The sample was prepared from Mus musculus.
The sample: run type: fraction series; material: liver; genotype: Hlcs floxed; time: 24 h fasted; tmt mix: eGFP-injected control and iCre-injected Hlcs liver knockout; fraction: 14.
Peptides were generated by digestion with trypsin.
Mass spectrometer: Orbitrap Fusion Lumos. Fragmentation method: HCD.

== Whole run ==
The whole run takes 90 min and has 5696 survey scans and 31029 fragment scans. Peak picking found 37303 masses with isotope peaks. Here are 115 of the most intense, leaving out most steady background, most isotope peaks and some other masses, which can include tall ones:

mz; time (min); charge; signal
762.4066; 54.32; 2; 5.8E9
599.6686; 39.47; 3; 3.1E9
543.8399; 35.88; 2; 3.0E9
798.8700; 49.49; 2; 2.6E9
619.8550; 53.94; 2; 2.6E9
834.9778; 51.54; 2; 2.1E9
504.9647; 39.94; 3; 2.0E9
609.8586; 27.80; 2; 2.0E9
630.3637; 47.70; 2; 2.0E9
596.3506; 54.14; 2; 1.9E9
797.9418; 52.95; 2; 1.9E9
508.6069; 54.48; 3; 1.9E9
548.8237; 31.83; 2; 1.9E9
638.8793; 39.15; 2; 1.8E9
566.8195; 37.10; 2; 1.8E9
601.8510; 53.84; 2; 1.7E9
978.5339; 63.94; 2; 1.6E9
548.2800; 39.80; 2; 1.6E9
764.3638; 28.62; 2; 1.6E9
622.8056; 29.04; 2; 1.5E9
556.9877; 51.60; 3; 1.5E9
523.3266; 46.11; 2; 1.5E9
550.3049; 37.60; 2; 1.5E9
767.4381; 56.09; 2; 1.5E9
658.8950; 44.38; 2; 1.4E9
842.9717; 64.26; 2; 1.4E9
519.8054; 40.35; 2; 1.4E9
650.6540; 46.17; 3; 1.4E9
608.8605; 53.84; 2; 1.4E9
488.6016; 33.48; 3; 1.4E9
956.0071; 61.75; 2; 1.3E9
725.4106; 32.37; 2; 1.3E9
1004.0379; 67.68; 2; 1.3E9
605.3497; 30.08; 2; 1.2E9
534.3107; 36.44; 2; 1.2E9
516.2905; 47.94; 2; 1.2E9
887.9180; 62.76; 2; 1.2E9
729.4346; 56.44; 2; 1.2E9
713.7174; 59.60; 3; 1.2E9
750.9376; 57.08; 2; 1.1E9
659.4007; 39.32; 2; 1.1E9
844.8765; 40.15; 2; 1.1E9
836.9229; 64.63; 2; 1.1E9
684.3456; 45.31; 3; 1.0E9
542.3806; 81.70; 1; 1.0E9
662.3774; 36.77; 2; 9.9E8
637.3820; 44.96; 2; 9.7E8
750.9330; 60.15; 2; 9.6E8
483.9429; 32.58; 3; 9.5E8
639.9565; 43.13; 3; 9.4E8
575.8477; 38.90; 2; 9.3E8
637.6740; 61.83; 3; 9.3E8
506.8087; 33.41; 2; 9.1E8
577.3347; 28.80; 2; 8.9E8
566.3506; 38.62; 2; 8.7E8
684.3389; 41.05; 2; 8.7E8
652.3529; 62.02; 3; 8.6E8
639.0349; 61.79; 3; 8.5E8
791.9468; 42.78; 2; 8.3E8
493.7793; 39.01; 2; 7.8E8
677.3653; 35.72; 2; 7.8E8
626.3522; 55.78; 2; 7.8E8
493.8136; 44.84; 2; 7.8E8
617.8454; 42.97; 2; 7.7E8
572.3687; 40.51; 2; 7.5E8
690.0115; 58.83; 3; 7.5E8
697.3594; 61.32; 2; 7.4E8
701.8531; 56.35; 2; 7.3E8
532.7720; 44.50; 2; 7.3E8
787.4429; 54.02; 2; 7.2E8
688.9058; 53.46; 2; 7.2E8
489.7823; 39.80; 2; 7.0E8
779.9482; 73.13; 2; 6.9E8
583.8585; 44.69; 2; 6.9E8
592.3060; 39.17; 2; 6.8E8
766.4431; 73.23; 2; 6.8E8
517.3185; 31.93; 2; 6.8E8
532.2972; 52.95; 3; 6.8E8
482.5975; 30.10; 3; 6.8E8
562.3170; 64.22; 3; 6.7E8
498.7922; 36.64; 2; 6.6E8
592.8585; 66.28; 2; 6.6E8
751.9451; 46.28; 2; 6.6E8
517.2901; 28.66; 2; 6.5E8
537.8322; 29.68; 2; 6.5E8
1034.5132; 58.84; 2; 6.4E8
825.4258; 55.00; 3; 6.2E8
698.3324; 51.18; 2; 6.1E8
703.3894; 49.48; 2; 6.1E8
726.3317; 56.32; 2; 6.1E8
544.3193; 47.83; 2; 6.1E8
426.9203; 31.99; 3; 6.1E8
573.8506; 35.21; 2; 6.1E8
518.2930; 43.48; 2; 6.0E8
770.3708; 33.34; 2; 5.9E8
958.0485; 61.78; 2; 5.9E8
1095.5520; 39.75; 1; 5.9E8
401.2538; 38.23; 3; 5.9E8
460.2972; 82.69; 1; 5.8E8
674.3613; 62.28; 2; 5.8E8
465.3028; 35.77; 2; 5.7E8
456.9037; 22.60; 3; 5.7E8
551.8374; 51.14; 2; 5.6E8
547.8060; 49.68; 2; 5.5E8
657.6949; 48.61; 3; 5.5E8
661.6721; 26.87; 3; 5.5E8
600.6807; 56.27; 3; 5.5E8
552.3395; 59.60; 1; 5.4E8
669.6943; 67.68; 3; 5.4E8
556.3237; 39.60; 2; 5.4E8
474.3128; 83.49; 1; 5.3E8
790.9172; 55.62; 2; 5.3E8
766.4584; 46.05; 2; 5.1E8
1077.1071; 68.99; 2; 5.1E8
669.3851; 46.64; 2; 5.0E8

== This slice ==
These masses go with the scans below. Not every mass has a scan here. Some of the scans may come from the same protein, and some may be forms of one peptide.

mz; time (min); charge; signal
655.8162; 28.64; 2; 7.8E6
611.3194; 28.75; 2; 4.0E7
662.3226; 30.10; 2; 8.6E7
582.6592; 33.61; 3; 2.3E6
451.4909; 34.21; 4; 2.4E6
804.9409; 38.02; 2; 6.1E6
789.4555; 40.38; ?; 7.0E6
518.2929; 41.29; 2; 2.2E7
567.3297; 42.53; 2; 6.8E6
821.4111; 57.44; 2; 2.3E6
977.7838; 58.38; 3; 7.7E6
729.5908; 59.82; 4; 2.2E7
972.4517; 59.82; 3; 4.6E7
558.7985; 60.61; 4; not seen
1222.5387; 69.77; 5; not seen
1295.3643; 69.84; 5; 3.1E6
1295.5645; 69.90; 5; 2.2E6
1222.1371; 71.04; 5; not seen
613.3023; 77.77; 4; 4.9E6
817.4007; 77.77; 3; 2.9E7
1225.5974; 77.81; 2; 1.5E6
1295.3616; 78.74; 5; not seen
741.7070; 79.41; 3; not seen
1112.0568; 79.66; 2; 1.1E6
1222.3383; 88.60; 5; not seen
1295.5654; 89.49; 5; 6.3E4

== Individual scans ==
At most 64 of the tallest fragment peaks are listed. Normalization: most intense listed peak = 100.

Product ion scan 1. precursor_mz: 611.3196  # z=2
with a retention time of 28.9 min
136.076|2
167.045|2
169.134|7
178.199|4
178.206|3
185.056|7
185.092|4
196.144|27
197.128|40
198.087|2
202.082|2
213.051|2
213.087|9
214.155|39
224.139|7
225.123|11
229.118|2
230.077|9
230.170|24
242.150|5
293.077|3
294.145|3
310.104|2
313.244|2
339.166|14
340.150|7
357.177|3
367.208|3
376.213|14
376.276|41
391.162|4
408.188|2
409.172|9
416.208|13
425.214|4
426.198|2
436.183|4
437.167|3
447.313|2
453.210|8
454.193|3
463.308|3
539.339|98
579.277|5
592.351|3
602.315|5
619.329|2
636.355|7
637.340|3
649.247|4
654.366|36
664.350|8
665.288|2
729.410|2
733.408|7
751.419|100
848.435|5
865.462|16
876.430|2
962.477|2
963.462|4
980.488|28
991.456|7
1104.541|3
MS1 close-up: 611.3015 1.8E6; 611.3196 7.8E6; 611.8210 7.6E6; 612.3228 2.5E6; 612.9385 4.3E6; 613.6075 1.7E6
Assignments: y1 +K[+229.1629] at 376.276, y2 +Y at 539.339, y3 +D at 654.366, y4 +P at 751.419, y4^2 at 376.213, y5 +N at 865.462, y6 +D at 980.488, b2 +QI at 242.150, b3 +D at 357.177, y3-H2O at 636.355, y3-NH3 at 637.340, y4-H2O at 733.408, y4-H2O^2 at 367.208, y5-NH3 at 848.435, y6-H2O at 962.477, y6-NH3 at 963.462, b2-H2O at 224.139, b2-NH3 at 225.123, b3-H2O at 339.166, b3-NH3 at 340.150, b4-H2O at 453.210, b4-NH3 at 454.193, b6-H2O at 665.288, a2 at 214.155, parent-H2O^2 at 602.315, PD-CO internal at 185.092, DN-CO internal at 202.082, PD internal at 213.087, ID internal at 229.118, DN internal at 230.077, imm(Y) at 136.076, cleaved tag at 230.170
Call: QIDNPDYK[+229.1629]
ID confidence: secure, 99%
Alternatives: -
Source protein: Calreticulin (Calr, P14211)

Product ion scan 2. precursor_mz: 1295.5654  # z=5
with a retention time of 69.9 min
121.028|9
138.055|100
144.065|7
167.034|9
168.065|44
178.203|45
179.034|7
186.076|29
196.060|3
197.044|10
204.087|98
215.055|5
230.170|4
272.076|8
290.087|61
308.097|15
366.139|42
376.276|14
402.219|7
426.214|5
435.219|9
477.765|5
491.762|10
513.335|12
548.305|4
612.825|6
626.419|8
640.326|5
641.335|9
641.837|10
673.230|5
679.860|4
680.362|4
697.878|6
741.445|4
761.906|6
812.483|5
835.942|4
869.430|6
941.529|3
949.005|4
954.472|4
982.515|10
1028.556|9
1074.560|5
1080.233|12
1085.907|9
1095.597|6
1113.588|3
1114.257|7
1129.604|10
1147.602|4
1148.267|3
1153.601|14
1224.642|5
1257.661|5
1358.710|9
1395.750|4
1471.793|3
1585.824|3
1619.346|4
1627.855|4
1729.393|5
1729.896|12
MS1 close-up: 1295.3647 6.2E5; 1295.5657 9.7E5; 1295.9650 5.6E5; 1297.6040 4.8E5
Assignments: y1 +K[+229.1629] at 376.276, y2 +H at 513.335, y3 +I at 626.419, y4 +D at 741.445, y5 +A at 812.483, y6 +E at 941.529, y7 +S at 1028.556, y8 +T at 1129.604, y9 +Q at 1257.661, y10 +T at 1358.710, y10^2 at 679.860, y11 +L at 1471.793, y12 +N at 1585.824, b2 +[+229.1629]-GD at 402.219, b4 +TH at 640.326, b6 +TQ at 869.430, b6^2 at 435.219, b7 +I at 982.515, b7^2 at 491.762, b8 +L at 1095.597, b8^2 at 548.305, b9 +E at 1224.642, b9^2 at 612.825, b10^2 +G at 641.335, b11^2 +L at 697.878, b12^2 +Q at 761.906, b15^2 +FNL at 949.005, b6-H2O^2 at 426.214, HexNAc fragment at 138.055, HexNAc fragment at 144.065, HexNAc-2H2O at 168.065, HexNAc-H2O at 186.076, HexNAc at 204.087, NeuGc-H2O at 290.087, NeuGc at 308.097, HexHexNAc at 366.139, Y0^2 at 1627.855, Y1^2 at 1729.393, cleaved tag at 230.170, b10^2+i at 641.837, y10^2+i at 680.362, Y1^2+i at 1729.896
Call: [+229.1629]-GDTHTQILEGLQFNLTQTSEADIHK[+229.1629] plus an N-glycan near 3217 Da; its composition is open, taking the precursor as the M+2 isotope peak
ID confidence: probable, 90%
Alternatives: -
Source protein: Alpha-1-antitrypsin 1-1 (Serpina1a, P07758) (or a close relative)

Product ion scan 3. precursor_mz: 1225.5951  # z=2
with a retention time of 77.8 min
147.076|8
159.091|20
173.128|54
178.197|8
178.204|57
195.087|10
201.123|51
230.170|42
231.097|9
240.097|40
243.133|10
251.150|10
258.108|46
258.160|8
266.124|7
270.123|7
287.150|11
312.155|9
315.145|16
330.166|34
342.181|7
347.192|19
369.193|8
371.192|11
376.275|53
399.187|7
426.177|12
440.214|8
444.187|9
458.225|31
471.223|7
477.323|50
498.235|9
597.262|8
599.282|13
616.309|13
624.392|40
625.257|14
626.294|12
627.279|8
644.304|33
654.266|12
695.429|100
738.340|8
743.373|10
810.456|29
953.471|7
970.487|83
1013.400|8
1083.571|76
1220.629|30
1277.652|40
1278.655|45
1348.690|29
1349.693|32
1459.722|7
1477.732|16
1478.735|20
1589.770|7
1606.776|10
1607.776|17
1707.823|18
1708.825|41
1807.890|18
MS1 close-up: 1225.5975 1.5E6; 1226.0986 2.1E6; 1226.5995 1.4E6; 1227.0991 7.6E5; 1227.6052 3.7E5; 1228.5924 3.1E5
Assignments: y1 +K[+229.1629] at 376.275, y2 +T at 477.323, y3 +F at 624.392, y4 +A at 695.429, y5 +D at 810.456, y6 +C[+57.0215] at 970.487, y7 +L at 1083.571, y8 +H at 1220.629, y9 +G at 1277.652, y10 +A at 1348.690, y11 +E at 1477.732, y12 +E at 1606.776, y13 +T at 1707.823, b2 +SL at 201.123, b3 +E at 330.166, b4 +Q at 458.225, b5 +W at 644.304, b6 +V at 743.373, y11-H2O at 1459.722, b3-H2O at 312.155, b4-H2O at 440.214, b5-H2O at 626.294, b5-NH3 at 627.279, a2 at 173.128, a5 at 616.309, GH internal at 195.087, TE internal at 231.097, EQ-H2O internal at 240.097, LE internal at 243.133, HL internal at 251.150, EQ internal at 258.108, AGH internal at 266.124, QW-CO internal at 287.150, QW internal at 315.145, LEQ internal at 371.192, EQW-H2O internal at 426.177, EQW internal at 444.187, imm(W) at 159.091, cleaved tag at 230.170, y9+i at 1278.655, y10+i at 1349.693, y11+i at 1478.735, y12+i at 1607.776
Call: SLEQWVTEEAGHLC[+57.0215]DAFTK[+229.1629]
ID confidence: secure, 99%
Alternatives: -
Source protein: Cytochrome P450 2D26 (Cyp2d26, Q8CIM7)

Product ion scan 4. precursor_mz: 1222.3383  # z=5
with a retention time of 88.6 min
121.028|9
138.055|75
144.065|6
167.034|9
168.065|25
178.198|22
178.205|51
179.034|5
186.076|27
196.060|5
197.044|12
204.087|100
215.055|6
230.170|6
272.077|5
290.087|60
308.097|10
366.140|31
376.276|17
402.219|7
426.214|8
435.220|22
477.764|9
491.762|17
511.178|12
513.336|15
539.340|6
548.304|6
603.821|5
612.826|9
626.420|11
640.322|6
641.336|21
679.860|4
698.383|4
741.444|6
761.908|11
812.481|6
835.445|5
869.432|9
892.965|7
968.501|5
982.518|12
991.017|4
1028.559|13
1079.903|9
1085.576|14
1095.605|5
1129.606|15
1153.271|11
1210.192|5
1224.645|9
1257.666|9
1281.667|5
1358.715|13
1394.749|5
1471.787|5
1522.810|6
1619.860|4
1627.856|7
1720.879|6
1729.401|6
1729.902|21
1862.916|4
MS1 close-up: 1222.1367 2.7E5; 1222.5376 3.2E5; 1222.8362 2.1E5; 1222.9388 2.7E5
Assignments: y1 +K[+229.1629] at 376.276, y2 +H at 513.336, y3 +I at 626.420, y4 +D at 741.444, y5 +A at 812.481, y7 +SE at 1028.559, y8 +T at 1129.606, y9 +Q at 1257.666, y10 +T at 1358.715, y10^2 at 679.860, y11 +L at 1471.787, b2 +[+229.1629]-GD at 402.219, b4 +TH at 640.322, b6 +TQ at 869.432, b6^2 at 435.220, b7 +I at 982.518, b7^2 at 491.762, b8 +L at 1095.605, b8^2 at 548.304, b9 +E at 1224.645, b9^2 at 612.826, b10 +G at 1281.667, b10^2 at 641.336, b11 +L at 1394.749, b12 +Q at 1522.810, b12^2 at 761.908, b13^2 +F at 835.445, b6-H2O^2 at 426.214, b9-H2O^2 at 603.821, b16-NH3^2 at 991.017, HexNAc fragment at 138.055, HexNAc fragment at 144.065, HexNAc-2H2O at 168.065, HexNAc-H2O at 186.076, HexNAc at 204.087, NeuGc-H2O at 290.087, NeuGc at 308.097, HexHexNAc at 366.140, Y0^3 at 1085.576, Y1^3 at 1153.271, Y0^2 at 1627.856, Y1^2 at 1729.401, cleaved tag at 230.170, Y1^2+i at 1729.902
Call: [+229.1629]-GDTHTQILEGLQFNLTQTSEADIHK[+229.1629], glycosylated (about 2852 Da of glycan, composition uncertain), taking the precursor as the M+1 isotope peak
ID confidence: probable, 90%
Alternatives: -
Source protein: Alpha-1-antitrypsin 1-1 (Serpina1a, P07758) (or a close relative)

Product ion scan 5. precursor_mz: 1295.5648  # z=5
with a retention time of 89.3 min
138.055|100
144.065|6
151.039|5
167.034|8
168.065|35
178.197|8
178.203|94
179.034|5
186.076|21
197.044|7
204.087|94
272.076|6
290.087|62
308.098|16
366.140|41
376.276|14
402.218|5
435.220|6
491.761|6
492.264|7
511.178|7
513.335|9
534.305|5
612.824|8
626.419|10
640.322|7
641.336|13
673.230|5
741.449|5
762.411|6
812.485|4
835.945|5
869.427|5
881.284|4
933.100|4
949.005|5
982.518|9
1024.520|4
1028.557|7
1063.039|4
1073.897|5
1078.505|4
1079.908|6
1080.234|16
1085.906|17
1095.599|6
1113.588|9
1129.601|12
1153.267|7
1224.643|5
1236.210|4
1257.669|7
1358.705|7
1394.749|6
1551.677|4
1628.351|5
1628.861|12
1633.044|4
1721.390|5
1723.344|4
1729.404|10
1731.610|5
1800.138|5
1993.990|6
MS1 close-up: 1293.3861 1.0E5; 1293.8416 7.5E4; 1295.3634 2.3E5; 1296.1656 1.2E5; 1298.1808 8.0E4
Assignments: y1 +K[+229.1629] at 376.276, y2 +H at 513.335, y3 +I at 626.419, y4 +D at 741.449, y5 +A at 812.485, b2 +[+229.1629]-GD at 402.218, b4 +TH at 640.322, b6 +TQ at 869.427, b6^2 at 435.220, b7 +I at 982.518, b7^2 at 491.761, b8 +L at 1095.599, b9 +E at 1224.643, b9^2 at 612.824, b10^2 +G at 641.336, b11 +L at 1394.749, b15^2 at 949.005, HexNAc fragment at 138.055, HexNAc fragment at 144.065, HexNAc-2H2O at 168.065, HexNAc-H2O at 186.076, HexNAc at 204.087, NeuGc-H2O at 290.087, NeuGc at 308.098, HexHexNAc at 366.140, Y0^3 at 1080.234, Y1^2 at 1721.390, b7^2+i at 492.264
Call: [+229.1629]-GDTHTQILEGLQFN[+3233.0904]LTQTAEADIHK[+229.1629] isolated at M+2
ID confidence: probable, 90%
Alternatives: -
Source protein: a variant or close relative of Alpha-1-antitrypsin 1-1 (Serpina1a, P07758)

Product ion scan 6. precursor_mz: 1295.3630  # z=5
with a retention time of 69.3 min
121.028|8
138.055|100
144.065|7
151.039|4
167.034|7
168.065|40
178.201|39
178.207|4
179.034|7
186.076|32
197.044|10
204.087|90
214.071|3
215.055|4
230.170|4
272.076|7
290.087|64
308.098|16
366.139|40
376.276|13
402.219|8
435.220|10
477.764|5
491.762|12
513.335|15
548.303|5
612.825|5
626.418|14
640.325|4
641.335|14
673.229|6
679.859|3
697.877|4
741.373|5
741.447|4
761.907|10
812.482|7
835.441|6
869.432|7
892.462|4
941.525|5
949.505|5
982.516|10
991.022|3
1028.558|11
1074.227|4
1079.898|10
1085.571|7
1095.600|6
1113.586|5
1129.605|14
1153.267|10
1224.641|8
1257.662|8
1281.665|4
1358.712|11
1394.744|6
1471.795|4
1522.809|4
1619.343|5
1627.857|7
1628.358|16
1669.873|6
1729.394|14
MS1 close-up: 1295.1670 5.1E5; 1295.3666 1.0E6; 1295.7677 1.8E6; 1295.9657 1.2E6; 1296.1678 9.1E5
Assignments: y1 +K[+229.1629] at 376.276, y2 +H at 513.335, y3 +I at 626.418, y4 +D at 741.447, y5 +A at 812.482, y6 +E at 941.525, y7 +S at 1028.558, y8 +T at 1129.605, y9 +Q at 1257.662, y10 +T at 1358.712, y10^2 at 679.859, y11 +L at 1471.795, b2 +[+229.1629]-GD at 402.219, b4 +TH at 640.325, b5 +T at 741.373, b6 +Q at 869.432, b6^2 at 435.220, b7 +I at 982.516, b7^2 at 491.762, b8 +L at 1095.600, b8^2 at 548.303, b9 +E at 1224.641, b9^2 at 612.825, b10 +G at 1281.665, b10^2 at 641.335, b11 +L at 1394.744, b11^2 at 697.877, b12 +Q at 1522.809, b12^2 at 761.907, b13 +F at 1669.873, b13^2 at 835.441, b14^2 +N at 892.462, b16-NH3^2 at 991.022, HexNAc fragment at 138.055, HexNAc fragment at 144.065, HexNAc-2H2O at 168.065, HexNAc-H2O at 186.076, HexNAc at 204.087, NeuGc-H2O at 290.087, NeuGc at 308.098, HexHexNAc at 366.139, Y0^3 at 1085.571, Y1^3 at 1153.267, Y0^2 at 1627.857, Y1^2 at 1729.394, cleaved tag at 230.170, Y0^2+i at 1628.358
Call: [+229.1629]-GDTHTQILEGLQFN[+3216.0751]LTQTSEADIHK[+229.1629] isolated at M+2
ID confidence: probable, 90%
Alternatives: -
Source protein: Alpha-1-antitrypsin 1-1 (Serpina1a, P07758) (or a close relative)

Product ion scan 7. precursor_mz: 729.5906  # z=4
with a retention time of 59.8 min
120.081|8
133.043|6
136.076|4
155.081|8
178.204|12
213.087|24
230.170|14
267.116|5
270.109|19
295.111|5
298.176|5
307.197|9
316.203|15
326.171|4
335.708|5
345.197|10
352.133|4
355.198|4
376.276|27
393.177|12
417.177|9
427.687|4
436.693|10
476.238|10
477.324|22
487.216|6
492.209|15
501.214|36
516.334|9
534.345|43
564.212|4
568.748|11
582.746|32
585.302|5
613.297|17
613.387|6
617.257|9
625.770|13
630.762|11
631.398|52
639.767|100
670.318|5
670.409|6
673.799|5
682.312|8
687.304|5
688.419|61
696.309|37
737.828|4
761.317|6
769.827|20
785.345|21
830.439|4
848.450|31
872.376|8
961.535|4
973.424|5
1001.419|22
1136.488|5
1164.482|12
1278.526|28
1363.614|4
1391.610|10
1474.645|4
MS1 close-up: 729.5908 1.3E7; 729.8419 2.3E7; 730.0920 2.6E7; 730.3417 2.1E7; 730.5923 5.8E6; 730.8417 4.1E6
Assignments: y1 +K[+229.1629] at 376.276, y2 +T at 477.324, y3 +G at 534.345, y4 +P at 631.398, y4^2 at 316.203, y5 +G at 688.419, y6 +C[+57.0215] at 848.450, y7 +I at 961.535, b1 +[+229.1629]-D at 345.197, b2 +M at 476.238, b3 +H at 613.297, b4 +G at 670.318, b5 +D at 785.345, b5^2 at 393.177, b6 +S at 872.376, b6^2 at 436.693, b7 +E at 1001.419, b7^2 at 501.214, b8 +Y at 1164.482, b8^2 at 582.746, b9 +N at 1278.526, b9^2 at 639.767, b10 +I at 1391.610, b10^2 at 696.309, b11^2 +M[+15.9949] at 769.827, y3-H2O at 516.334, y4-H2O at 613.387, y4-H2O^2 at 307.197, y5-H2O at 670.409, y5-H2O^2 at 335.708, y6-H2O at 830.439, b6-H2O^2 at 427.687, b7-H2O^2 at 492.209, b9-H2O^2 at 630.762, b10-H2O^2 at 687.304, b11-CH4SO at 1474.645, b11-NH3^2 at 761.317, a3 at 585.302, a7 at 973.424, a8 at 1136.488, a10 at 1363.614, GP internal at 155.081, PD internal at 213.087, M[+15.9949]F-CO internal at 267.116, GPD internal at 270.109, M[+15.9949]F internal at 295.111, PDI internal at 326.171, M[+15.9949]FG internal at 352.133, FGPD internal at 417.177, imm(F) at 120.081, imm(C(cam)) at 133.043, imm(Y) at 136.076, cleaved tag at 230.170
Call: [+229.1629]-DMHGDSEYNIM[+15.9949]FGPDIC[+57.0215]GPGTK[+229.1629]
ID confidence: secure, 99%
Alternatives: -
Source protein: Calreticulin (Calr, P14211)

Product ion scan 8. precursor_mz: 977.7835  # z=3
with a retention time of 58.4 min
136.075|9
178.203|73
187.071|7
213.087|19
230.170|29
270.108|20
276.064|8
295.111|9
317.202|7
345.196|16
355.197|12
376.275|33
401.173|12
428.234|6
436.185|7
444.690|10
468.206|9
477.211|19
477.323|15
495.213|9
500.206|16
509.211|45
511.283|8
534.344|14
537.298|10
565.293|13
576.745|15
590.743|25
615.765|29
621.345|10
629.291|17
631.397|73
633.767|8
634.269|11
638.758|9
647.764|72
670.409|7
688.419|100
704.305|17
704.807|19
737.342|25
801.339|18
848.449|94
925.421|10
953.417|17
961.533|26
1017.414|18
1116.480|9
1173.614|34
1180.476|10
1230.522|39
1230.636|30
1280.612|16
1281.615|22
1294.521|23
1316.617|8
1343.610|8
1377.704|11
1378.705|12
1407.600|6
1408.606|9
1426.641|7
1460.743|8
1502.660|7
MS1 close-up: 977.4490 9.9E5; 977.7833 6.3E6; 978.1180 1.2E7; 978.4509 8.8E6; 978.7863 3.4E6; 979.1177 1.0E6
Against scan 7, the neutral mass is about 16.00 Da heavier. Recurring here: that scan's b1, y1, y2, y3, y4, y5, y6 and y7. Moved by the same mass, divided by the ion's charge: scan 7's b3 to 629.291, b5 to 801.339, b5^2 to 401.173, b6^2 to 444.690, b7 to 1017.414.
Assignments: y1 +K[+229.1629] at 376.275, y2 +T at 477.323, y3 +G at 534.344, y4 +P at 631.397, y5 +G at 688.419, y6 +C[+57.0215] at 848.449, y7 +I at 961.533, y9 +PD at 1173.614, y10 +G at 1230.636, y11 +F at 1377.704, b1 +[+229.1629]-D at 345.196, b3 +M[+15.9949]H at 629.291, b5 +GD at 801.339, b5^2 at 401.173, b6^2 +S at 444.690, b7 +E at 1017.414, b7^2 at 509.211, b8 +Y at 1180.476, b8^2 at 590.743, b9 +N at 1294.521, b9^2 at 647.764, b10 +I at 1407.600, b10^2 at 704.305, y5-H2O at 670.409, y12-CH4SO at 1460.743, b2-CH4SO at 428.234, b3-CH4SO at 565.293, b5-CH4SO at 737.342, b7-CH4SO at 953.417, b7-H2O^2 at 500.206, b8-CH4SO at 1116.480, b9-CH4SO at 1230.522, b9-H2O^2 at 638.758, b10-CH4SO at 1343.610, a1 at 317.202, PD internal at 213.087, GPD internal at 270.108, M[+15.9949]F internal at 295.111, imm(Y) at 136.075, cleaved tag at 230.170, b10^2+i at 704.807, y11+i at 1378.705, b10+i at 1408.606
Call: [+229.1629]-DM[+15.9949]HGDSEYNIM[+15.9949]FGPDIC[+57.0215]GPGTK[+229.1629]
ID confidence: secure, 99%
Alternatives: -
Source protein: Calreticulin (Calr, P14211)

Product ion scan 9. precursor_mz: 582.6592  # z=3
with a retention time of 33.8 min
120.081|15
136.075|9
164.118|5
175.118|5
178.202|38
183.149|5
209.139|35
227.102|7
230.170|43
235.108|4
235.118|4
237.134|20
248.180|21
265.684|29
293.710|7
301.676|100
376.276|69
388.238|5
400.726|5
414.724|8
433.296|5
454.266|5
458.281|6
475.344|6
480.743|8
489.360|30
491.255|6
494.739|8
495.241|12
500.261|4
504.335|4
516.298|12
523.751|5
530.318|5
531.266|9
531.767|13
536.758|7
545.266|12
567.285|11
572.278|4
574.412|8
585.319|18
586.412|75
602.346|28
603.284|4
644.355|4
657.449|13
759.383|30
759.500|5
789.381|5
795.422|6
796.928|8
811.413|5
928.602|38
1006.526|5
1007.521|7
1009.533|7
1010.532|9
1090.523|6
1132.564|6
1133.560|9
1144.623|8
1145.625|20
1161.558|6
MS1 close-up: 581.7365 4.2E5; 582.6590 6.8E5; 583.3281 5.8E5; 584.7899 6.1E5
Assignments: y1 +K[+229.1629] at 376.276, y2 +L at 489.360, y3 +P at 586.412, y3^2 at 293.710, y4 +A at 657.449, y8 at 1144.623, b3 +[+229.1629]-RTD at 602.346, b3^2 at 301.676, b5^2 +PE at 414.724, b6^2 +C[+57.0215] at 494.739, b7^2 +T at 545.266, b3-NH3 at 585.319, b5-NH3 at 811.413, PE internal at 227.102, cleaved tag at 230.170
Call: [+229.1629]-RTDPEC[+57.0215]TAPLK[+229.1629]
ID confidence: secure, 99%
Alternatives: -
Source protein: Cap-specific mRNA (nucleoside-2'-O-)-methyltransferase 1 (Cmtr1, Q9DBC3)

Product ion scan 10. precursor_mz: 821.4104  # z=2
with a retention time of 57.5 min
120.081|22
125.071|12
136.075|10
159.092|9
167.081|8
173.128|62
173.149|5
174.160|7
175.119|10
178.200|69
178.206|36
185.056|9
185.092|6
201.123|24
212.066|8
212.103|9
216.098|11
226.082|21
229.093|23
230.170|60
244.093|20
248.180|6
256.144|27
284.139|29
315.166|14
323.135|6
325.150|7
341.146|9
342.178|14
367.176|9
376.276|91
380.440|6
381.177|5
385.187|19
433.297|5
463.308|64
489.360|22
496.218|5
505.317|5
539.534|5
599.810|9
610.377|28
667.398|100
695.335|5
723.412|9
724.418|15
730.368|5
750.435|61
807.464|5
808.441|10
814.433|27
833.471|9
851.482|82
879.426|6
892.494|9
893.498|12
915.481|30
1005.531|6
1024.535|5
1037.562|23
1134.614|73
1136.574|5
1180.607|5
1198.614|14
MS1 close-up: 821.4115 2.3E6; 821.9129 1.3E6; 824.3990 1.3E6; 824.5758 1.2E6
Assignments: y1 +K[+229.1629] at 376.276, y2 +S at 463.308, y3 +F at 610.377, y4 +G at 667.398, y5 +M[+15.9949] at 814.433, y6 +T at 915.481, y8 +PW at 1198.614, y8^2 at 599.810, b2 +TV at 201.123, b3 +N at 315.166, y5-CH4SO at 750.435, y6-CH4SO at 851.482, y7-CH4SO at 1037.562, y8-CH4SO at 1134.614, y8-H2O at 1180.607, a2 at 173.128, NEP-H2O internal at 323.135, NEP internal at 341.146, PWT-H2O internal at 367.176, PWT internal at 385.187, imm(F) at 120.081, imm(W) at 159.092, cleaved tag at 230.170
Call: TVNEPWTM[+15.9949]GFSK[+229.1629]
ID confidence: secure, 99%
Alternatives: -
Source protein: Cap-specific mRNA (nucleoside-2'-O-)-methyltransferase 1 (Cmtr1, Q9DBC3)

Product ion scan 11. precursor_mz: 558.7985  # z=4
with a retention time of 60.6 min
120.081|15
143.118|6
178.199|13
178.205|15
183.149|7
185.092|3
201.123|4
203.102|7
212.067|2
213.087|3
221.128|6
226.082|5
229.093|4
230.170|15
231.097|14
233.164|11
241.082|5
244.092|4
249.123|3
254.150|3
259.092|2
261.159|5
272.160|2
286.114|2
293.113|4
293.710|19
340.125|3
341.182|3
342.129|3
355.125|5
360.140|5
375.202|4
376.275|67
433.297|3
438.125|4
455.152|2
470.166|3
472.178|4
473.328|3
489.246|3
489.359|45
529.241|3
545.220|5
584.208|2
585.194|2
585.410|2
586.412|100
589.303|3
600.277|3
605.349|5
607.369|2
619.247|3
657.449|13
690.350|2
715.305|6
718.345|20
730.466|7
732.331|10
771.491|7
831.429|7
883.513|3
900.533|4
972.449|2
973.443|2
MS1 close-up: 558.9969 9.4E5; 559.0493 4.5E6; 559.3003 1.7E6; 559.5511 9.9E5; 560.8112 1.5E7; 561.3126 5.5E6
Assignments: y1 +K[+229.1629] at 376.275, y2 +L at 489.359, y3 +P at 586.412, y3^2 at 293.710, y4 +A at 657.449, y5 +N at 771.491, y6 +E at 900.533, b2 +IF at 261.159, b3 +N at 375.202, b4 +N at 489.246, b7 +GAD at 732.331, y6-NH3 at 883.513, b5-NH3 at 529.241, b6-NH3 at 600.277, b7-NH3 at 715.305, b10-NH3 at 972.449, a2 at 233.164, LS internal at 201.123, TE-CO internal at 203.102, TE-H2O internal at 213.087, EN-H2O internal at 226.082, NN internal at 229.093, TE internal at 231.097, EE-H2O internal at 241.082, EN internal at 244.092, GIT-H2O internal at 254.150, EE internal at 259.092, GIT internal at 272.160, NNG internal at 286.114, TEE-H2O internal at 342.129, TEE internal at 360.140, imm(F) at 120.081, cleaved tag at 230.170
Call: IFNNGADLSGITEENAPLK[+229.1629]
ID confidence: secure, 99%
Alternatives: -
Source protein: Alpha-1-antitrypsin 1-1 (Serpina1a, P07758) (or a close relative)

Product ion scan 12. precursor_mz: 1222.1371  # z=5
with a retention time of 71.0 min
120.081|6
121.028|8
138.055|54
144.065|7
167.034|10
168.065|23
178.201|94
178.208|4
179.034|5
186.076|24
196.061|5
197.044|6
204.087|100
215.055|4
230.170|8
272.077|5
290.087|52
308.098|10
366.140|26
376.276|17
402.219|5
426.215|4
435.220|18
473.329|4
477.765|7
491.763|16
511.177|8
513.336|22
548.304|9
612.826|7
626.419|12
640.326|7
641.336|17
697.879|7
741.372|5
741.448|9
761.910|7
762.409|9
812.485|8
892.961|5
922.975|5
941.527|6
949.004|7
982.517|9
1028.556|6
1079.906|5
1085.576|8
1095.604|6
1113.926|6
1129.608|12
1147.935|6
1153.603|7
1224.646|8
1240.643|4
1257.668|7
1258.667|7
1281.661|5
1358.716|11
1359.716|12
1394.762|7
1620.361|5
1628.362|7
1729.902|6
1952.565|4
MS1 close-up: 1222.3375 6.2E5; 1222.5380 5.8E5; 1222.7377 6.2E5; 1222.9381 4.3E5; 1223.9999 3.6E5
Assignments: none made
Call: unknown

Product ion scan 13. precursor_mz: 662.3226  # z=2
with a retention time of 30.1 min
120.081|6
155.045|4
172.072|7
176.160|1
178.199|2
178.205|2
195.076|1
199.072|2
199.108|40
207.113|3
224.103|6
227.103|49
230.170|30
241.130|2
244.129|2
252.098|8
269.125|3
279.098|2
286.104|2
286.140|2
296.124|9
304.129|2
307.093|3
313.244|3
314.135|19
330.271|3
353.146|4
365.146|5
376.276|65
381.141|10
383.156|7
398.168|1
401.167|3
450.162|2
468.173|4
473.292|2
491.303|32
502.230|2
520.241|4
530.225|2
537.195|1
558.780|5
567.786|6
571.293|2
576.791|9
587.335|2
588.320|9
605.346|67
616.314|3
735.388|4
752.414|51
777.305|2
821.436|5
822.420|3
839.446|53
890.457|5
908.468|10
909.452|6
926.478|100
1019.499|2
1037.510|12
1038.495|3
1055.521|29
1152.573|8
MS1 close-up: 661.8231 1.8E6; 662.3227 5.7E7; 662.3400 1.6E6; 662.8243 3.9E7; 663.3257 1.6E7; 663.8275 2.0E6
Assignments: y1 +K[+229.1629] at 376.276, y2 +D at 491.303, y3 +N at 605.346, y4 +F at 752.414, y5 +S at 839.446, y6 +S at 926.478, y7 +E at 1055.521, y8 +P at 1152.573, y8^2 at 576.791, b2 +GN at 172.072, b3 +P at 269.125, b4 +E at 398.168, y2-H2O at 473.292, y3-H2O at 587.335, y3-NH3 at 588.320, y4-NH3 at 735.388, y5-H2O at 821.436, y5-NH3 at 822.420, y6-H2O at 908.468, y6-NH3 at 909.452, y7-H2O at 1037.510, y7-NH3 at 1038.495, y8-H2O^2 at 567.786, b2-NH3 at 155.045, b3-NH3 at 252.098, b4-NH3 at 381.141, b5-NH3 at 468.173, a3 at 241.130, PE-CO internal at 199.108, PE internal at 227.103, PES-H2O internal at 296.124, PES internal at 314.135, PESS internal at 401.167, imm(F) at 120.081, cleaved tag at 230.170
Call: GNPESSFNDK[+229.1629]
ID confidence: secure, 99%
Alternatives: -
Source protein: Cytochrome P450 2D26 (Cyp2d26, Q8CIM7)

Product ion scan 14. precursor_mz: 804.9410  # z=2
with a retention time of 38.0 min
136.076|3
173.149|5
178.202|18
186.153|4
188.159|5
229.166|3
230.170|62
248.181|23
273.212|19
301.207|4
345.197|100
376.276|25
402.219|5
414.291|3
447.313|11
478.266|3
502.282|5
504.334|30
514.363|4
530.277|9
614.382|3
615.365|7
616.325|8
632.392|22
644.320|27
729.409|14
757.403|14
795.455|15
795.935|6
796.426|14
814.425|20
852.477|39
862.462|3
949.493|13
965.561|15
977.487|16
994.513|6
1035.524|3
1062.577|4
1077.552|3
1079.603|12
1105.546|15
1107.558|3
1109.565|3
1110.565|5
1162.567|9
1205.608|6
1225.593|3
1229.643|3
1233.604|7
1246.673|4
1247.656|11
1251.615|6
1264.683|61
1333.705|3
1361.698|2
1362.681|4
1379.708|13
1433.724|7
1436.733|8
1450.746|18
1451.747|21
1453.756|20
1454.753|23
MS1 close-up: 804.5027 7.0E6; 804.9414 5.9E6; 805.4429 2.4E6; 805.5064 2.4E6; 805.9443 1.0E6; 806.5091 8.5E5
Assignments: y1 +K[+229.1629] at 376.276, y2 +A at 447.313, y3 +G at 504.334, y4 +Q at 632.392, y5 +Y at 795.455, y6 +G at 852.477, y7 +L at 965.561, y8 +N at 1079.603, y10 +GQ at 1264.683, b1 +[+229.1629]-N[+0.9840] at 345.197, b2 +G at 402.219, b3 +Q at 530.277, b4 +N at 644.320, b5 +L at 757.403, b6 +G at 814.425, b7 +Y at 977.487, b8 +Q at 1105.546, b9 +G at 1162.567, b10 +A at 1233.604, y4-H2O at 614.382, y4-NH3 at 615.365, y8-NH3 at 1062.577, y10-NH3 at 1247.656, a3 at 502.282, a4 at 616.325, a5 at 729.409, a7 at 949.493, a8 at 1077.552, a10 at 1205.608, parent-H2O^2 at 795.935, parent-NH3^2 at 796.426, imm(Y) at 136.076, cleaved tag at 230.170
Call: [+229.1629]-N[+0.9840]GQNLGYQGAK[+229.1629]
ID confidence: secure, 99%
Alternatives: -
Source protein: Protein-glucosylgalactosylhydroxylysine glucosidase (Pgghg, Q8BP56)

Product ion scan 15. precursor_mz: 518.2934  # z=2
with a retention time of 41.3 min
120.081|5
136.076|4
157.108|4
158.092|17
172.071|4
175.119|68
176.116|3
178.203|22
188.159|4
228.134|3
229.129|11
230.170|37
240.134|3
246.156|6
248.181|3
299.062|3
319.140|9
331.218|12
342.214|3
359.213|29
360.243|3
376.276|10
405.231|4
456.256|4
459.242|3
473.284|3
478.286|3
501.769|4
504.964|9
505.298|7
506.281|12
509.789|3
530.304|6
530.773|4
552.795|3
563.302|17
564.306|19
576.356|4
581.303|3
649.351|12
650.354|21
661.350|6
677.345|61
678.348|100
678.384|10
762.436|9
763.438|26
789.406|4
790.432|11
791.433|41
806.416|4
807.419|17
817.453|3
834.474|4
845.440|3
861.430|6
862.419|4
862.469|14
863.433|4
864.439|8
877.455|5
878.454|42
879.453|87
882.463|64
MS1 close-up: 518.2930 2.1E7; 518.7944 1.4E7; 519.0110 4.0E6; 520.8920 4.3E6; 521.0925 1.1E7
Assignments: y1 +R at 175.119, y2 +A at 246.156, y4 +NL at 473.284, y5 +G at 530.304, b1 +[+229.1629]-E at 359.213, b2 +F at 506.281, b3 +G at 563.302, b4 +N at 677.345, b5 +L at 790.432, y1-H2O at 157.108, y1-NH3 at 158.092, y2-NH3 at 229.129, y3-NH3 at 342.214, y4-NH3 at 456.256, a1 at 331.218, a2 at 478.286, a4 at 649.351, a5 at 762.436, FGN internal at 319.140, imm(F) at 120.081, cleaved tag at 230.170
Call: [+229.1629]-EFGNLAR
ID confidence: secure, 99%
Alternatives: -
Source protein: Cytochrome b-c1 complex subunit 8 (Uqcrq, Q9CQ69)

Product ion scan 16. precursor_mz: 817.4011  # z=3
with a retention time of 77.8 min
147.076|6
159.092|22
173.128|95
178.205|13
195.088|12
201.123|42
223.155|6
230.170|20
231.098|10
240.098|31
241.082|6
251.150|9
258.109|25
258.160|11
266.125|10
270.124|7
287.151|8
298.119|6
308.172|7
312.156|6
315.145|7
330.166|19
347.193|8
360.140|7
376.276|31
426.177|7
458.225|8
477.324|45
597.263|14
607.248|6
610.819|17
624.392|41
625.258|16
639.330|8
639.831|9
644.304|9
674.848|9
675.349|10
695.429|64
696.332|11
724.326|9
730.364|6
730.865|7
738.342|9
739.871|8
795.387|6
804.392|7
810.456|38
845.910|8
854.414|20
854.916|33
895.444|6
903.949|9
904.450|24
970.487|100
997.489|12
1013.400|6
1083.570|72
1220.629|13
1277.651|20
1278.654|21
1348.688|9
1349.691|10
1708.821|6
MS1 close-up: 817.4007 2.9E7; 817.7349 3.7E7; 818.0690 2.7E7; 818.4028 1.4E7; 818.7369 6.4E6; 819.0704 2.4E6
The same neutral mass as scan 3, at another charge and at about the same time. The peaks in common include scan 3's y3, y4, y5, y6, y7, y8, y9 and y10.
Assignments: y1 +K[+229.1629] at 376.276, y2 +T at 477.324, y3 +F at 624.392, y4 +A at 695.429, y5 +D at 810.456, y6 +C[+57.0215] at 970.487, y7 +L at 1083.570, y8 +H at 1220.629, y8^2 at 610.819, y9 +G at 1277.651, y9^2 at 639.330, y10 +A at 1348.688, y10^2 at 674.848, y13^2 +TEE at 854.414, y14^2 +V at 903.949, b2 +SL at 201.123, b3 +E at 330.166, b4 +Q at 458.225, b5 +W at 644.304, y11-H2O^2 at 730.364, y14-NH3^2 at 895.444, b3-H2O at 312.156, a2 at 173.128, GH internal at 195.088, HL-CO internal at 223.155, TE internal at 231.098, EQ-H2O internal at 240.098, HL internal at 251.150, EQ internal at 258.109, AGH internal at 266.125, QW-CO internal at 287.151, GHL internal at 308.172, QW internal at 315.145, TEE internal at 360.140, imm(W) at 159.092, cleaved tag at 230.170, y9^2+i at 639.831, y10^2+i at 675.349, y11-H2O^2+i at 730.865, y13^2+i at 854.916, y9+i at 1278.654, y10+i at 1349.691
Call: SLEQWVTEEAGHLC[+57.0215]DAFTK[+229.1629]
ID confidence: secure, 99%
Alternatives: -
Source protein: Cytochrome P450 2D26 (Cyp2d26, Q8CIM7)

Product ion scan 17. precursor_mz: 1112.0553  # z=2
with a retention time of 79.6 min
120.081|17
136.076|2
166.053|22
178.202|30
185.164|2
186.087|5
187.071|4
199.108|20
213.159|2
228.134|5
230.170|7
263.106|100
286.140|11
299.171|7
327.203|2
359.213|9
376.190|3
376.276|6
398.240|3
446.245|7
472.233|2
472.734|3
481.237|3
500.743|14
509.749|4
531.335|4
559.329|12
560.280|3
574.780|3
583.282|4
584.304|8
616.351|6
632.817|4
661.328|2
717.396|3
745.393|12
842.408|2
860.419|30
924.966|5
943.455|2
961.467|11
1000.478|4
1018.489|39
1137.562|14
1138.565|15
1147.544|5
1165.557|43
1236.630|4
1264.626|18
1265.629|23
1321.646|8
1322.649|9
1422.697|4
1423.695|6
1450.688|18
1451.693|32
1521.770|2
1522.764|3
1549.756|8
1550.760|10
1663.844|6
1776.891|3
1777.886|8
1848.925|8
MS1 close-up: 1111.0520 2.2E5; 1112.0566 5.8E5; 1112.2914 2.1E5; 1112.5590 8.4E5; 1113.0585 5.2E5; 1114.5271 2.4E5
Assignments: y1 +M[+15.9949] at 166.053, y2 +P at 263.106, y3 +I at 376.190, b1 +[+229.1629]-E at 359.213, b2 +S at 446.245, b3 +L at 559.329, b4 +G at 616.351, b5 +E at 745.393, b6 +D at 860.419, b7 +T at 961.467, b8 +G at 1018.489, b9 +F at 1165.557, b10 +V at 1264.626, b11 +G at 1321.646, b12 +E at 1450.688, b13 +V at 1549.756, b15 +LN at 1776.891, y2-CH4SO at 199.108, b6-H2O at 842.408, b7-H2O at 943.455, b8-H2O at 1000.478, b9-H2O at 1147.544, a3 at 531.335, a5 at 717.396, a9 at 1137.562, a10 at 1236.630, a12 at 1422.697, a13 at 1521.770, VL-CO internal at 185.164, NA internal at 186.087, GE internal at 187.071, VL internal at 213.159, LN internal at 228.134, VGE internal at 286.140, LNA internal at 299.171, VLN internal at 327.203, VLNA internal at 398.240, imm(F) at 120.081, cleaved tag at 230.170, a9+i at 1138.565, b10+i at 1265.629, b11+i at 1322.649, a12+i at 1423.695, b12+i at 1451.693, a13+i at 1522.764, b13+i at 1550.760
Call: [+229.1629]-ESLGEDTGFVGEVLNAIPM[+15.9949]
ID confidence: probable, 95%
Alternatives: -
Source protein: Cytochrome P450 2D26 (Cyp2d26, Q8CIM7)

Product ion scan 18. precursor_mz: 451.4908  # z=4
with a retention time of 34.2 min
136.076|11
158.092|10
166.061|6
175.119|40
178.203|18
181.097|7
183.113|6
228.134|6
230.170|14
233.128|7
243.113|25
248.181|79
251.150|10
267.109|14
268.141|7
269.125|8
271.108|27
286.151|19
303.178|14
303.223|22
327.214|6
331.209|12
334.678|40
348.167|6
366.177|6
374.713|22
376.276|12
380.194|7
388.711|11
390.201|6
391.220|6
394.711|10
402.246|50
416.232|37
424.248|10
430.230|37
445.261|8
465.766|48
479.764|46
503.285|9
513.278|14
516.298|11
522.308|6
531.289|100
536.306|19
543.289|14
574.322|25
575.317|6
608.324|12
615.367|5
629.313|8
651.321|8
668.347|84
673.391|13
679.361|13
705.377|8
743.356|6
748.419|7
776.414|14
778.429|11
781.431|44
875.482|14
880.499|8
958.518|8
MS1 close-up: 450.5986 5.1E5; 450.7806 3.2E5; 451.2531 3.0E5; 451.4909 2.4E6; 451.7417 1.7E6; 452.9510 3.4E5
Assignments: y1 +R at 175.119, y2 +Q at 303.178, y3 +V at 402.246, y4 +E at 531.289, y5 +H at 668.347, y5^2 at 334.678, y6 +I at 781.431, y6^2 at 391.220, y7 +V at 880.499, y1-NH3 at 158.092, y2-NH3 at 286.151, y4-H2O at 513.278, y5-NH3 at 651.321, b7-CH4SO at 958.518, HEV-H2O internal at 348.167, HEV internal at 366.177, IHE internal at 380.194, imm(Y) at 136.076, cleaved tag at 230.170
Call: [+229.1629]-M[+15.9949]PYTNAVIHEVQR
ID confidence: secure, 99%
Alternatives: -
Source protein: Cytochrome P450 2D26 (Cyp2d26, Q8CIM7) (or a close relative)

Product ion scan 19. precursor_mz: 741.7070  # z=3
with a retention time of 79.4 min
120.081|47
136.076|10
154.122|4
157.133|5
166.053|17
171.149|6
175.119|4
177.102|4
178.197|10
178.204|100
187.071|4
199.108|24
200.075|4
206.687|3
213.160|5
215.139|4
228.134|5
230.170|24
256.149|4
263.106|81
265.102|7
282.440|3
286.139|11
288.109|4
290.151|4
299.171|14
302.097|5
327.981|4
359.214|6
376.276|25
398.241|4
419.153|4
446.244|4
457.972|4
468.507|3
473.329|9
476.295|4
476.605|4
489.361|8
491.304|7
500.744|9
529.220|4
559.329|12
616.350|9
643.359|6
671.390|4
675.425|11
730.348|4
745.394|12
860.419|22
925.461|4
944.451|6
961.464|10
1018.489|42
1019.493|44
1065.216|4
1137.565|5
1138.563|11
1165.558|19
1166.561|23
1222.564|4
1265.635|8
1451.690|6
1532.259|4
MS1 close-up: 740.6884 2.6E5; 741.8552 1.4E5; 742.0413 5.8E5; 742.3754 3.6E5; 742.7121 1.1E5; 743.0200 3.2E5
The same neutral mass as scan 17, in a different charge state and at about the same time. Shared peaks include that scan's b4, b5, b6, b7, b8, b9, y1 and y2.
Assignments: y1 +M[+15.9949] at 166.053, y2 +P at 263.106, b1 +[+229.1629]-E at 359.214, b2 +S at 446.244, b3 +L at 559.329, b4 +G at 616.350, b5 +E at 745.394, b6 +D at 860.419, b7 +T at 961.464, b8 +G at 1018.489, b9 +F at 1165.558, y2-CH4SO at 199.108, a9 at 1137.565, VGE internal at 286.139, LNA internal at 299.171, GED internal at 302.097, VLNA internal at 398.241, imm(F) at 120.081, cleaved tag at 230.170, b8+i at 1019.493, b9+i at 1166.561
Call: [+229.1629]-ESLGEDTGFVGEVLNAIPM[+15.9949]
ID confidence: secure, 98%
Alternatives: -
Source protein: Cytochrome P450 2D26 (Cyp2d26, Q8CIM7)

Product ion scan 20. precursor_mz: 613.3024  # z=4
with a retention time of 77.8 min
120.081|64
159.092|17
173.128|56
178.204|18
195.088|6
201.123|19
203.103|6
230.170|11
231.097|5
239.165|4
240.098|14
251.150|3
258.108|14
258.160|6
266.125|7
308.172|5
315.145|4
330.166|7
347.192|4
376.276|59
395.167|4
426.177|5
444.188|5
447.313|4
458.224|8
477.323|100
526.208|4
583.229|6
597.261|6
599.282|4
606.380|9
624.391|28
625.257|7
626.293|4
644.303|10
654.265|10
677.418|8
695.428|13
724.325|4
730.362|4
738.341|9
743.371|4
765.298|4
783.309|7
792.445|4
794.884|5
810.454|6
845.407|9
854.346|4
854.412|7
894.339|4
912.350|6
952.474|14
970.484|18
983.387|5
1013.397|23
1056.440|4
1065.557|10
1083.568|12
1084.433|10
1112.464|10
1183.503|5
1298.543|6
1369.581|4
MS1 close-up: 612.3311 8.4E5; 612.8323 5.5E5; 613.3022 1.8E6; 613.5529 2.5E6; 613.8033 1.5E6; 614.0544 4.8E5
Same neutral mass as scan 16, at another charge and at about the same time. The peaks in common include that scan's y1, y2, y3, y4, y5, y6, y7 and y13^2.
Assignments: y1 +K[+229.1629] at 376.276, y2 +T at 477.323, y2^2 at 239.165, y3 +F at 624.391, y4 +A at 695.428, y5 +D at 810.454, y6 +C[+57.0215] at 970.484, y7 +L at 1083.568, y13^2 at 854.412, b2 +SL at 201.123, b3 +E at 330.166, b4 +Q at 458.224, b5 +W at 644.303, b6 +V at 743.371, y3-H2O at 606.380, y4-H2O at 677.418, y5-H2O at 792.445, y6-H2O at 952.474, y7-H2O at 1065.557, y11-H2O^2 at 730.362, y12-H2O^2 at 794.884, y13-H2O^2 at 845.407, b5-H2O at 626.293, a2 at 173.128, GH internal at 195.088, TE-CO internal at 203.103, TE internal at 231.097, EQ-H2O internal at 240.098, HL internal at 251.150, EQ internal at 258.108, AGH internal at 266.125, GHL internal at 308.172, QW internal at 315.145, EAGH internal at 395.167, EQW-H2O internal at 426.177, EQW internal at 444.188, HLC[+57.0215]D internal at 526.208, imm(F) at 120.081, imm(W) at 159.092, cleaved tag at 230.170
Call: SLEQWVTEEAGHLC[+57.0215]DAFTK[+229.1629]
ID confidence: secure, 99%
Alternatives: -
Source protein: Cytochrome P450 2D26 (Cyp2d26, Q8CIM7)

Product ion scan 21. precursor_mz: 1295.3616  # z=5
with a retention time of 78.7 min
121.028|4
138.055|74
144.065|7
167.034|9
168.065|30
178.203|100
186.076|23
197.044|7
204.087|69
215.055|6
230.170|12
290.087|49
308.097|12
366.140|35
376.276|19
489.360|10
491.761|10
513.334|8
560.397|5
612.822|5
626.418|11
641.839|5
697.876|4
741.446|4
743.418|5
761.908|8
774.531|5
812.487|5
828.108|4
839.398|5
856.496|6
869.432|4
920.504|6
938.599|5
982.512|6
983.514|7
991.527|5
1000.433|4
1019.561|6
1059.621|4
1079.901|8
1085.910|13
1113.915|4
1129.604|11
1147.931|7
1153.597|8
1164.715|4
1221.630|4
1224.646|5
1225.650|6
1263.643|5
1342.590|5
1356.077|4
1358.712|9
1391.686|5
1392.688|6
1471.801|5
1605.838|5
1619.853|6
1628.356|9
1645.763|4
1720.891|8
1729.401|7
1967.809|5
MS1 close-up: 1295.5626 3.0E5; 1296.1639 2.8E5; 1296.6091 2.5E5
Assignments: y1 +K[+229.1629] at 376.276, y2 +H at 513.334, y3 +I at 626.418, y4 +D at 741.446, y5 +A at 812.487, b6 at 869.432, b7 +I at 982.512, b7^2 at 491.761, b9 +LE at 1224.646, b9^2 at 612.822, b11^2 +GL at 697.876, b12^2 +Q at 761.908, b10-H2O at 1263.643, HexNAc fragment at 138.055, HexNAc fragment at 144.065, HexNAc-2H2O at 168.065, HexNAc-H2O at 186.076, HexNAc at 204.087, NeuGc-H2O at 290.087, NeuGc at 308.097, HexHexNAc at 366.140, Y1^3 at 1147.931, Y0^2 at 1619.853, cleaved tag at 230.170, b7+i at 983.514, b9+i at 1225.650
Call: [+229.1629]-GDTHTQILEGLQFN[+3233.0904]LTQTAEADIHK[+229.1629] isolated at M+1
ID confidence: probable, 90%
Alternatives: -
Source protein: a variant or close relative of Alpha-1-antitrypsin 1-1 (Serpina1a, P07758)

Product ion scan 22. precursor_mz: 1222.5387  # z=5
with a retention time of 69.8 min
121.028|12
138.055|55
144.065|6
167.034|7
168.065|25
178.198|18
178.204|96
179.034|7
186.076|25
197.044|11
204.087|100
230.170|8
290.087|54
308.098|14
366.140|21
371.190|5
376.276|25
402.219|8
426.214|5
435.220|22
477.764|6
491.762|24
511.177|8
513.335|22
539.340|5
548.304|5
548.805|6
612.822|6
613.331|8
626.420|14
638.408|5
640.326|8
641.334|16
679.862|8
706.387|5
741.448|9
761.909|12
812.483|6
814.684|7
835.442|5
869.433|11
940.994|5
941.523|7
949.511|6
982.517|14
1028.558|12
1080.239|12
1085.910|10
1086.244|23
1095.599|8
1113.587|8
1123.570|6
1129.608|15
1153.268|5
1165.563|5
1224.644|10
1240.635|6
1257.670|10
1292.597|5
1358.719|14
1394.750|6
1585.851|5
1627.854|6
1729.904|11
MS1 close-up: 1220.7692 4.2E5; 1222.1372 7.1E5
Assignments: y1 +K[+229.1629] at 376.276, y2 +H at 513.335, y3 +I at 626.420, y4 +D at 741.448, y5 +A at 812.483, y6 +E at 941.523, y7 +S at 1028.558, y8 +T at 1129.608, y9 +Q at 1257.670, y10 +T at 1358.719, y10^2 at 679.862, y12 +NL at 1585.851, b2 +[+229.1629]-GD at 402.219, b4 +TH at 640.326, b5^2 +T at 371.190, b6 +Q at 869.433, b6^2 at 435.220, b7 +I at 982.517, b7^2 at 491.762, b8 +L at 1095.599, b8^2 at 548.304, b9 +E at 1224.644, b9^2 at 612.822, b10^2 +G at 641.334, b11 +L at 1394.750, b12^2 +Q at 761.909, b13^2 +F at 835.442, y9-NH3 at 1240.635, b6-H2O^2 at 426.214, HexNAc fragment at 138.055, HexNAc fragment at 144.065, HexNAc-2H2O at 168.065, HexNAc-H2O at 186.076, HexNAc at 204.087, NeuGc-H2O at 290.087, NeuGc at 308.098, HexHexNAc at 366.140, Y1^3 at 1153.268, Y0^2 at 1627.854, cleaved tag at 230.170, b8^2+i at 548.805
Call: [+229.1629]-GDTHTQILEGLQFNLTQTSEADIHK[+229.1629] plus an N-glycan near 2852 Da; its composition is open, taking the precursor as the M+2 isotope peak
ID confidence: probable, 90%
Alternatives: -
Source protein: Alpha-1-antitrypsin 1-1 (Serpina1a, P07758) (or a close relative)

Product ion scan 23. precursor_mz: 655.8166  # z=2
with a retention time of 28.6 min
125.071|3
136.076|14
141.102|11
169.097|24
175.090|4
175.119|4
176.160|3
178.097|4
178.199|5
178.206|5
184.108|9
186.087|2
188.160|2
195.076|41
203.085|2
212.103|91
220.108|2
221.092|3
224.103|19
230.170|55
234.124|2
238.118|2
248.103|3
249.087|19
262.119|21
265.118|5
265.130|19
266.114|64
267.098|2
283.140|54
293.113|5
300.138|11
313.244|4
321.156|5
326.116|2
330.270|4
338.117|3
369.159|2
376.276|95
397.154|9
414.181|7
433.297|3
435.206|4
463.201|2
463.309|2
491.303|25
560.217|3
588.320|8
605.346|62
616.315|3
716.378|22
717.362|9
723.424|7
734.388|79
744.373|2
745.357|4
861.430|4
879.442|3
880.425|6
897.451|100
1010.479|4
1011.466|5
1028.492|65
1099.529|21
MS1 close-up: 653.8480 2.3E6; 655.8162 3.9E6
Assignments: y1 +K[+229.1629] at 376.276, y2 +D at 491.303, y3 +N at 605.346, y4 +E at 734.388, y5 +Y at 897.451, y6 +M at 1028.492, y7 +A at 1099.529, b2 +NP at 212.103, b3 +A at 283.140, b4 +M at 414.181, y3-NH3 at 588.320, y4-H2O at 716.378, y4-NH3 at 717.362, y5-H2O at 879.442, y5-NH3 at 880.425, y6-H2O at 1010.479, y6-NH3 at 1011.466, b2-NH3 at 195.076, b3-H2O at 265.130, b3-NH3 at 266.114, b4-NH3 at 397.154, b5-NH3 at 560.217, a2 at 184.108, PA-CO internal at 141.102, PA internal at 169.097, AM-CO internal at 175.090, AM internal at 203.085, YE-CO internal at 265.118, YE internal at 293.113, PAM internal at 300.138, PAMY internal at 463.201, imm(Y) at 136.076, cleaved tag at 230.170
Call: NPAMYENDK[+229.1629]
ID confidence: secure, 99%
Alternatives: -
Source protein: Cytochrome b-c1 complex subunit 8 (Uqcrq, Q9CQ69)

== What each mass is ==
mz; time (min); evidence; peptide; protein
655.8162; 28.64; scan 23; NPAMYENDK[+229.1629]; Uqcrq
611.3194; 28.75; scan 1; QIDNPDYK[+229.1629]; Calr
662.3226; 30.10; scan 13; GNPESSFNDK[+229.1629]; Cyp2d26
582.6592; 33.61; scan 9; [+229.1629]-RTDPEC[+57.0215]TAPLK[+229.1629]; Cmtr1
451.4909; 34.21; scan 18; [+229.1629]-M[+15.9949]PYTNAVIHEVQR; Cyp2d26 (or a close relative)
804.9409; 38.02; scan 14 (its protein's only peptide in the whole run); [+229.1629]-N[+0.9840]GQNLGYQGAK[+229.1629]; Pgghg (rests on one peptide)
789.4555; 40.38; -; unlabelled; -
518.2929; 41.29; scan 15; [+229.1629]-EFGNLAR; Uqcrq
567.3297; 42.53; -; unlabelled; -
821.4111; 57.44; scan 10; TVNEPWTM[+15.9949]GFSK[+229.1629]; Cmtr1
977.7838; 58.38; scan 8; [+229.1629]-DM[+15.9949]HGDSEYNIM[+15.9949]FGPDIC[+57.0215]GPGTK[+229.1629]; Calr
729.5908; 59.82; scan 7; [+229.1629]-DMHGDSEYNIM[+15.9949]FGPDIC[+57.0215]GPGTK[+229.1629]; Calr
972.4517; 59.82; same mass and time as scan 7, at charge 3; [+229.1629]-DMHGDSEYNIM[+15.9949]FGPDIC[+57.0215]GPGTK[+229.1629]; Calr
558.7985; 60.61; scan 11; IFNNGADLSGITEENAPLK[+229.1629]; Serpina1a (or a close relative)
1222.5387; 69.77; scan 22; [+229.1629]-GDTHTQILEGLQFNLTQTSEADIHK[+229.1629], glycosylated (about 2852 Da of glycan, composition uncertain), taking the precursor as the M+2 isotope peak; Serpina1a (or a close relative)
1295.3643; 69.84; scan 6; [+229.1629]-GDTHTQILEGLQFN[+3216.0751]LTQTSEADIHK[+229.1629] isolated at M+2; Serpina1a (or a close relative)
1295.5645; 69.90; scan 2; [+229.1629]-GDTHTQILEGLQFNLTQTSEADIHK[+229.1629] with an N-glycan of about 3217 Da, composition not settled, taking the precursor as the M+2 isotope peak; Serpina1a (or a close relative)
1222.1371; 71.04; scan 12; unlabelled; -
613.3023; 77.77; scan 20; SLEQWVTEEAGHLC[+57.0215]DAFTK[+229.1629]; Cyp2d26
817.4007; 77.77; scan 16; SLEQWVTEEAGHLC[+57.0215]DAFTK[+229.1629]; Cyp2d26
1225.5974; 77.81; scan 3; SLEQWVTEEAGHLC[+57.0215]DAFTK[+229.1629]; Cyp2d26
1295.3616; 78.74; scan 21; [+229.1629]-GDTHTQILEGLQFN[+3233.0904]LTQTAEADIHK[+229.1629] isolated at M+1; a variant or close relative of Serpina1a
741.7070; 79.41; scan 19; [+229.1629]-ESLGEDTGFVGEVLNAIPM[+15.9949]; Cyp2d26
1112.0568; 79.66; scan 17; [+229.1629]-ESLGEDTGFVGEVLNAIPM[+15.9949]; Cyp2d26
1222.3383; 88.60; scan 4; [+229.1629]-GDTHTQILEGLQFNLTQTSEADIHK[+229.1629] carrying about 2852 Da of N-glycan of unsettled composition, taking the precursor as the M+1 isotope peak; Serpina1a (or a close relative)
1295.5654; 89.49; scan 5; [+229.1629]-GDTHTQILEGLQFN[+3233.0904]LTQTAEADIHK[+229.1629] isolated at M+2; a variant or close relative of Serpina1a

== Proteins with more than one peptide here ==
- Scans 1, 7 and 8: 2 peptides of Calreticulin (Calr, P14211). These scans cover residues 121-142 and 279-286 of its 416 residues.
- Scans 2, 4, 5, 6, 11, 21 and 22: 3 peptides of Alpha-1-antitrypsin 1-1 (Serpina1a, P07758) or of its close relatives.
- Scans 3, 13, 16, 17, 18, 19 and 20: 4 peptides of Cytochrome P450 2D26 (Cyp2d26, Q8CIM7). These scans cover residues 151-169, 214-232, 287-296 and 356-368 of its 500 residues. 1 of the peptides could also come from a close relative.
- Scans 9 and 10: 2 peptides of Cap-specific mRNA (nucleoside-2'-O-)-methyltransferase 1 (Cmtr1, Q9DBC3). These scans cover residues 4-14 and 752-763 of its 837 residues.
- Scans 15 and 23: 2 peptides of Cytochrome b-c1 complex subunit 8 (Uqcrq, Q9CQ69). These scans cover residues 4-10 and 74-82 of its 82 residues.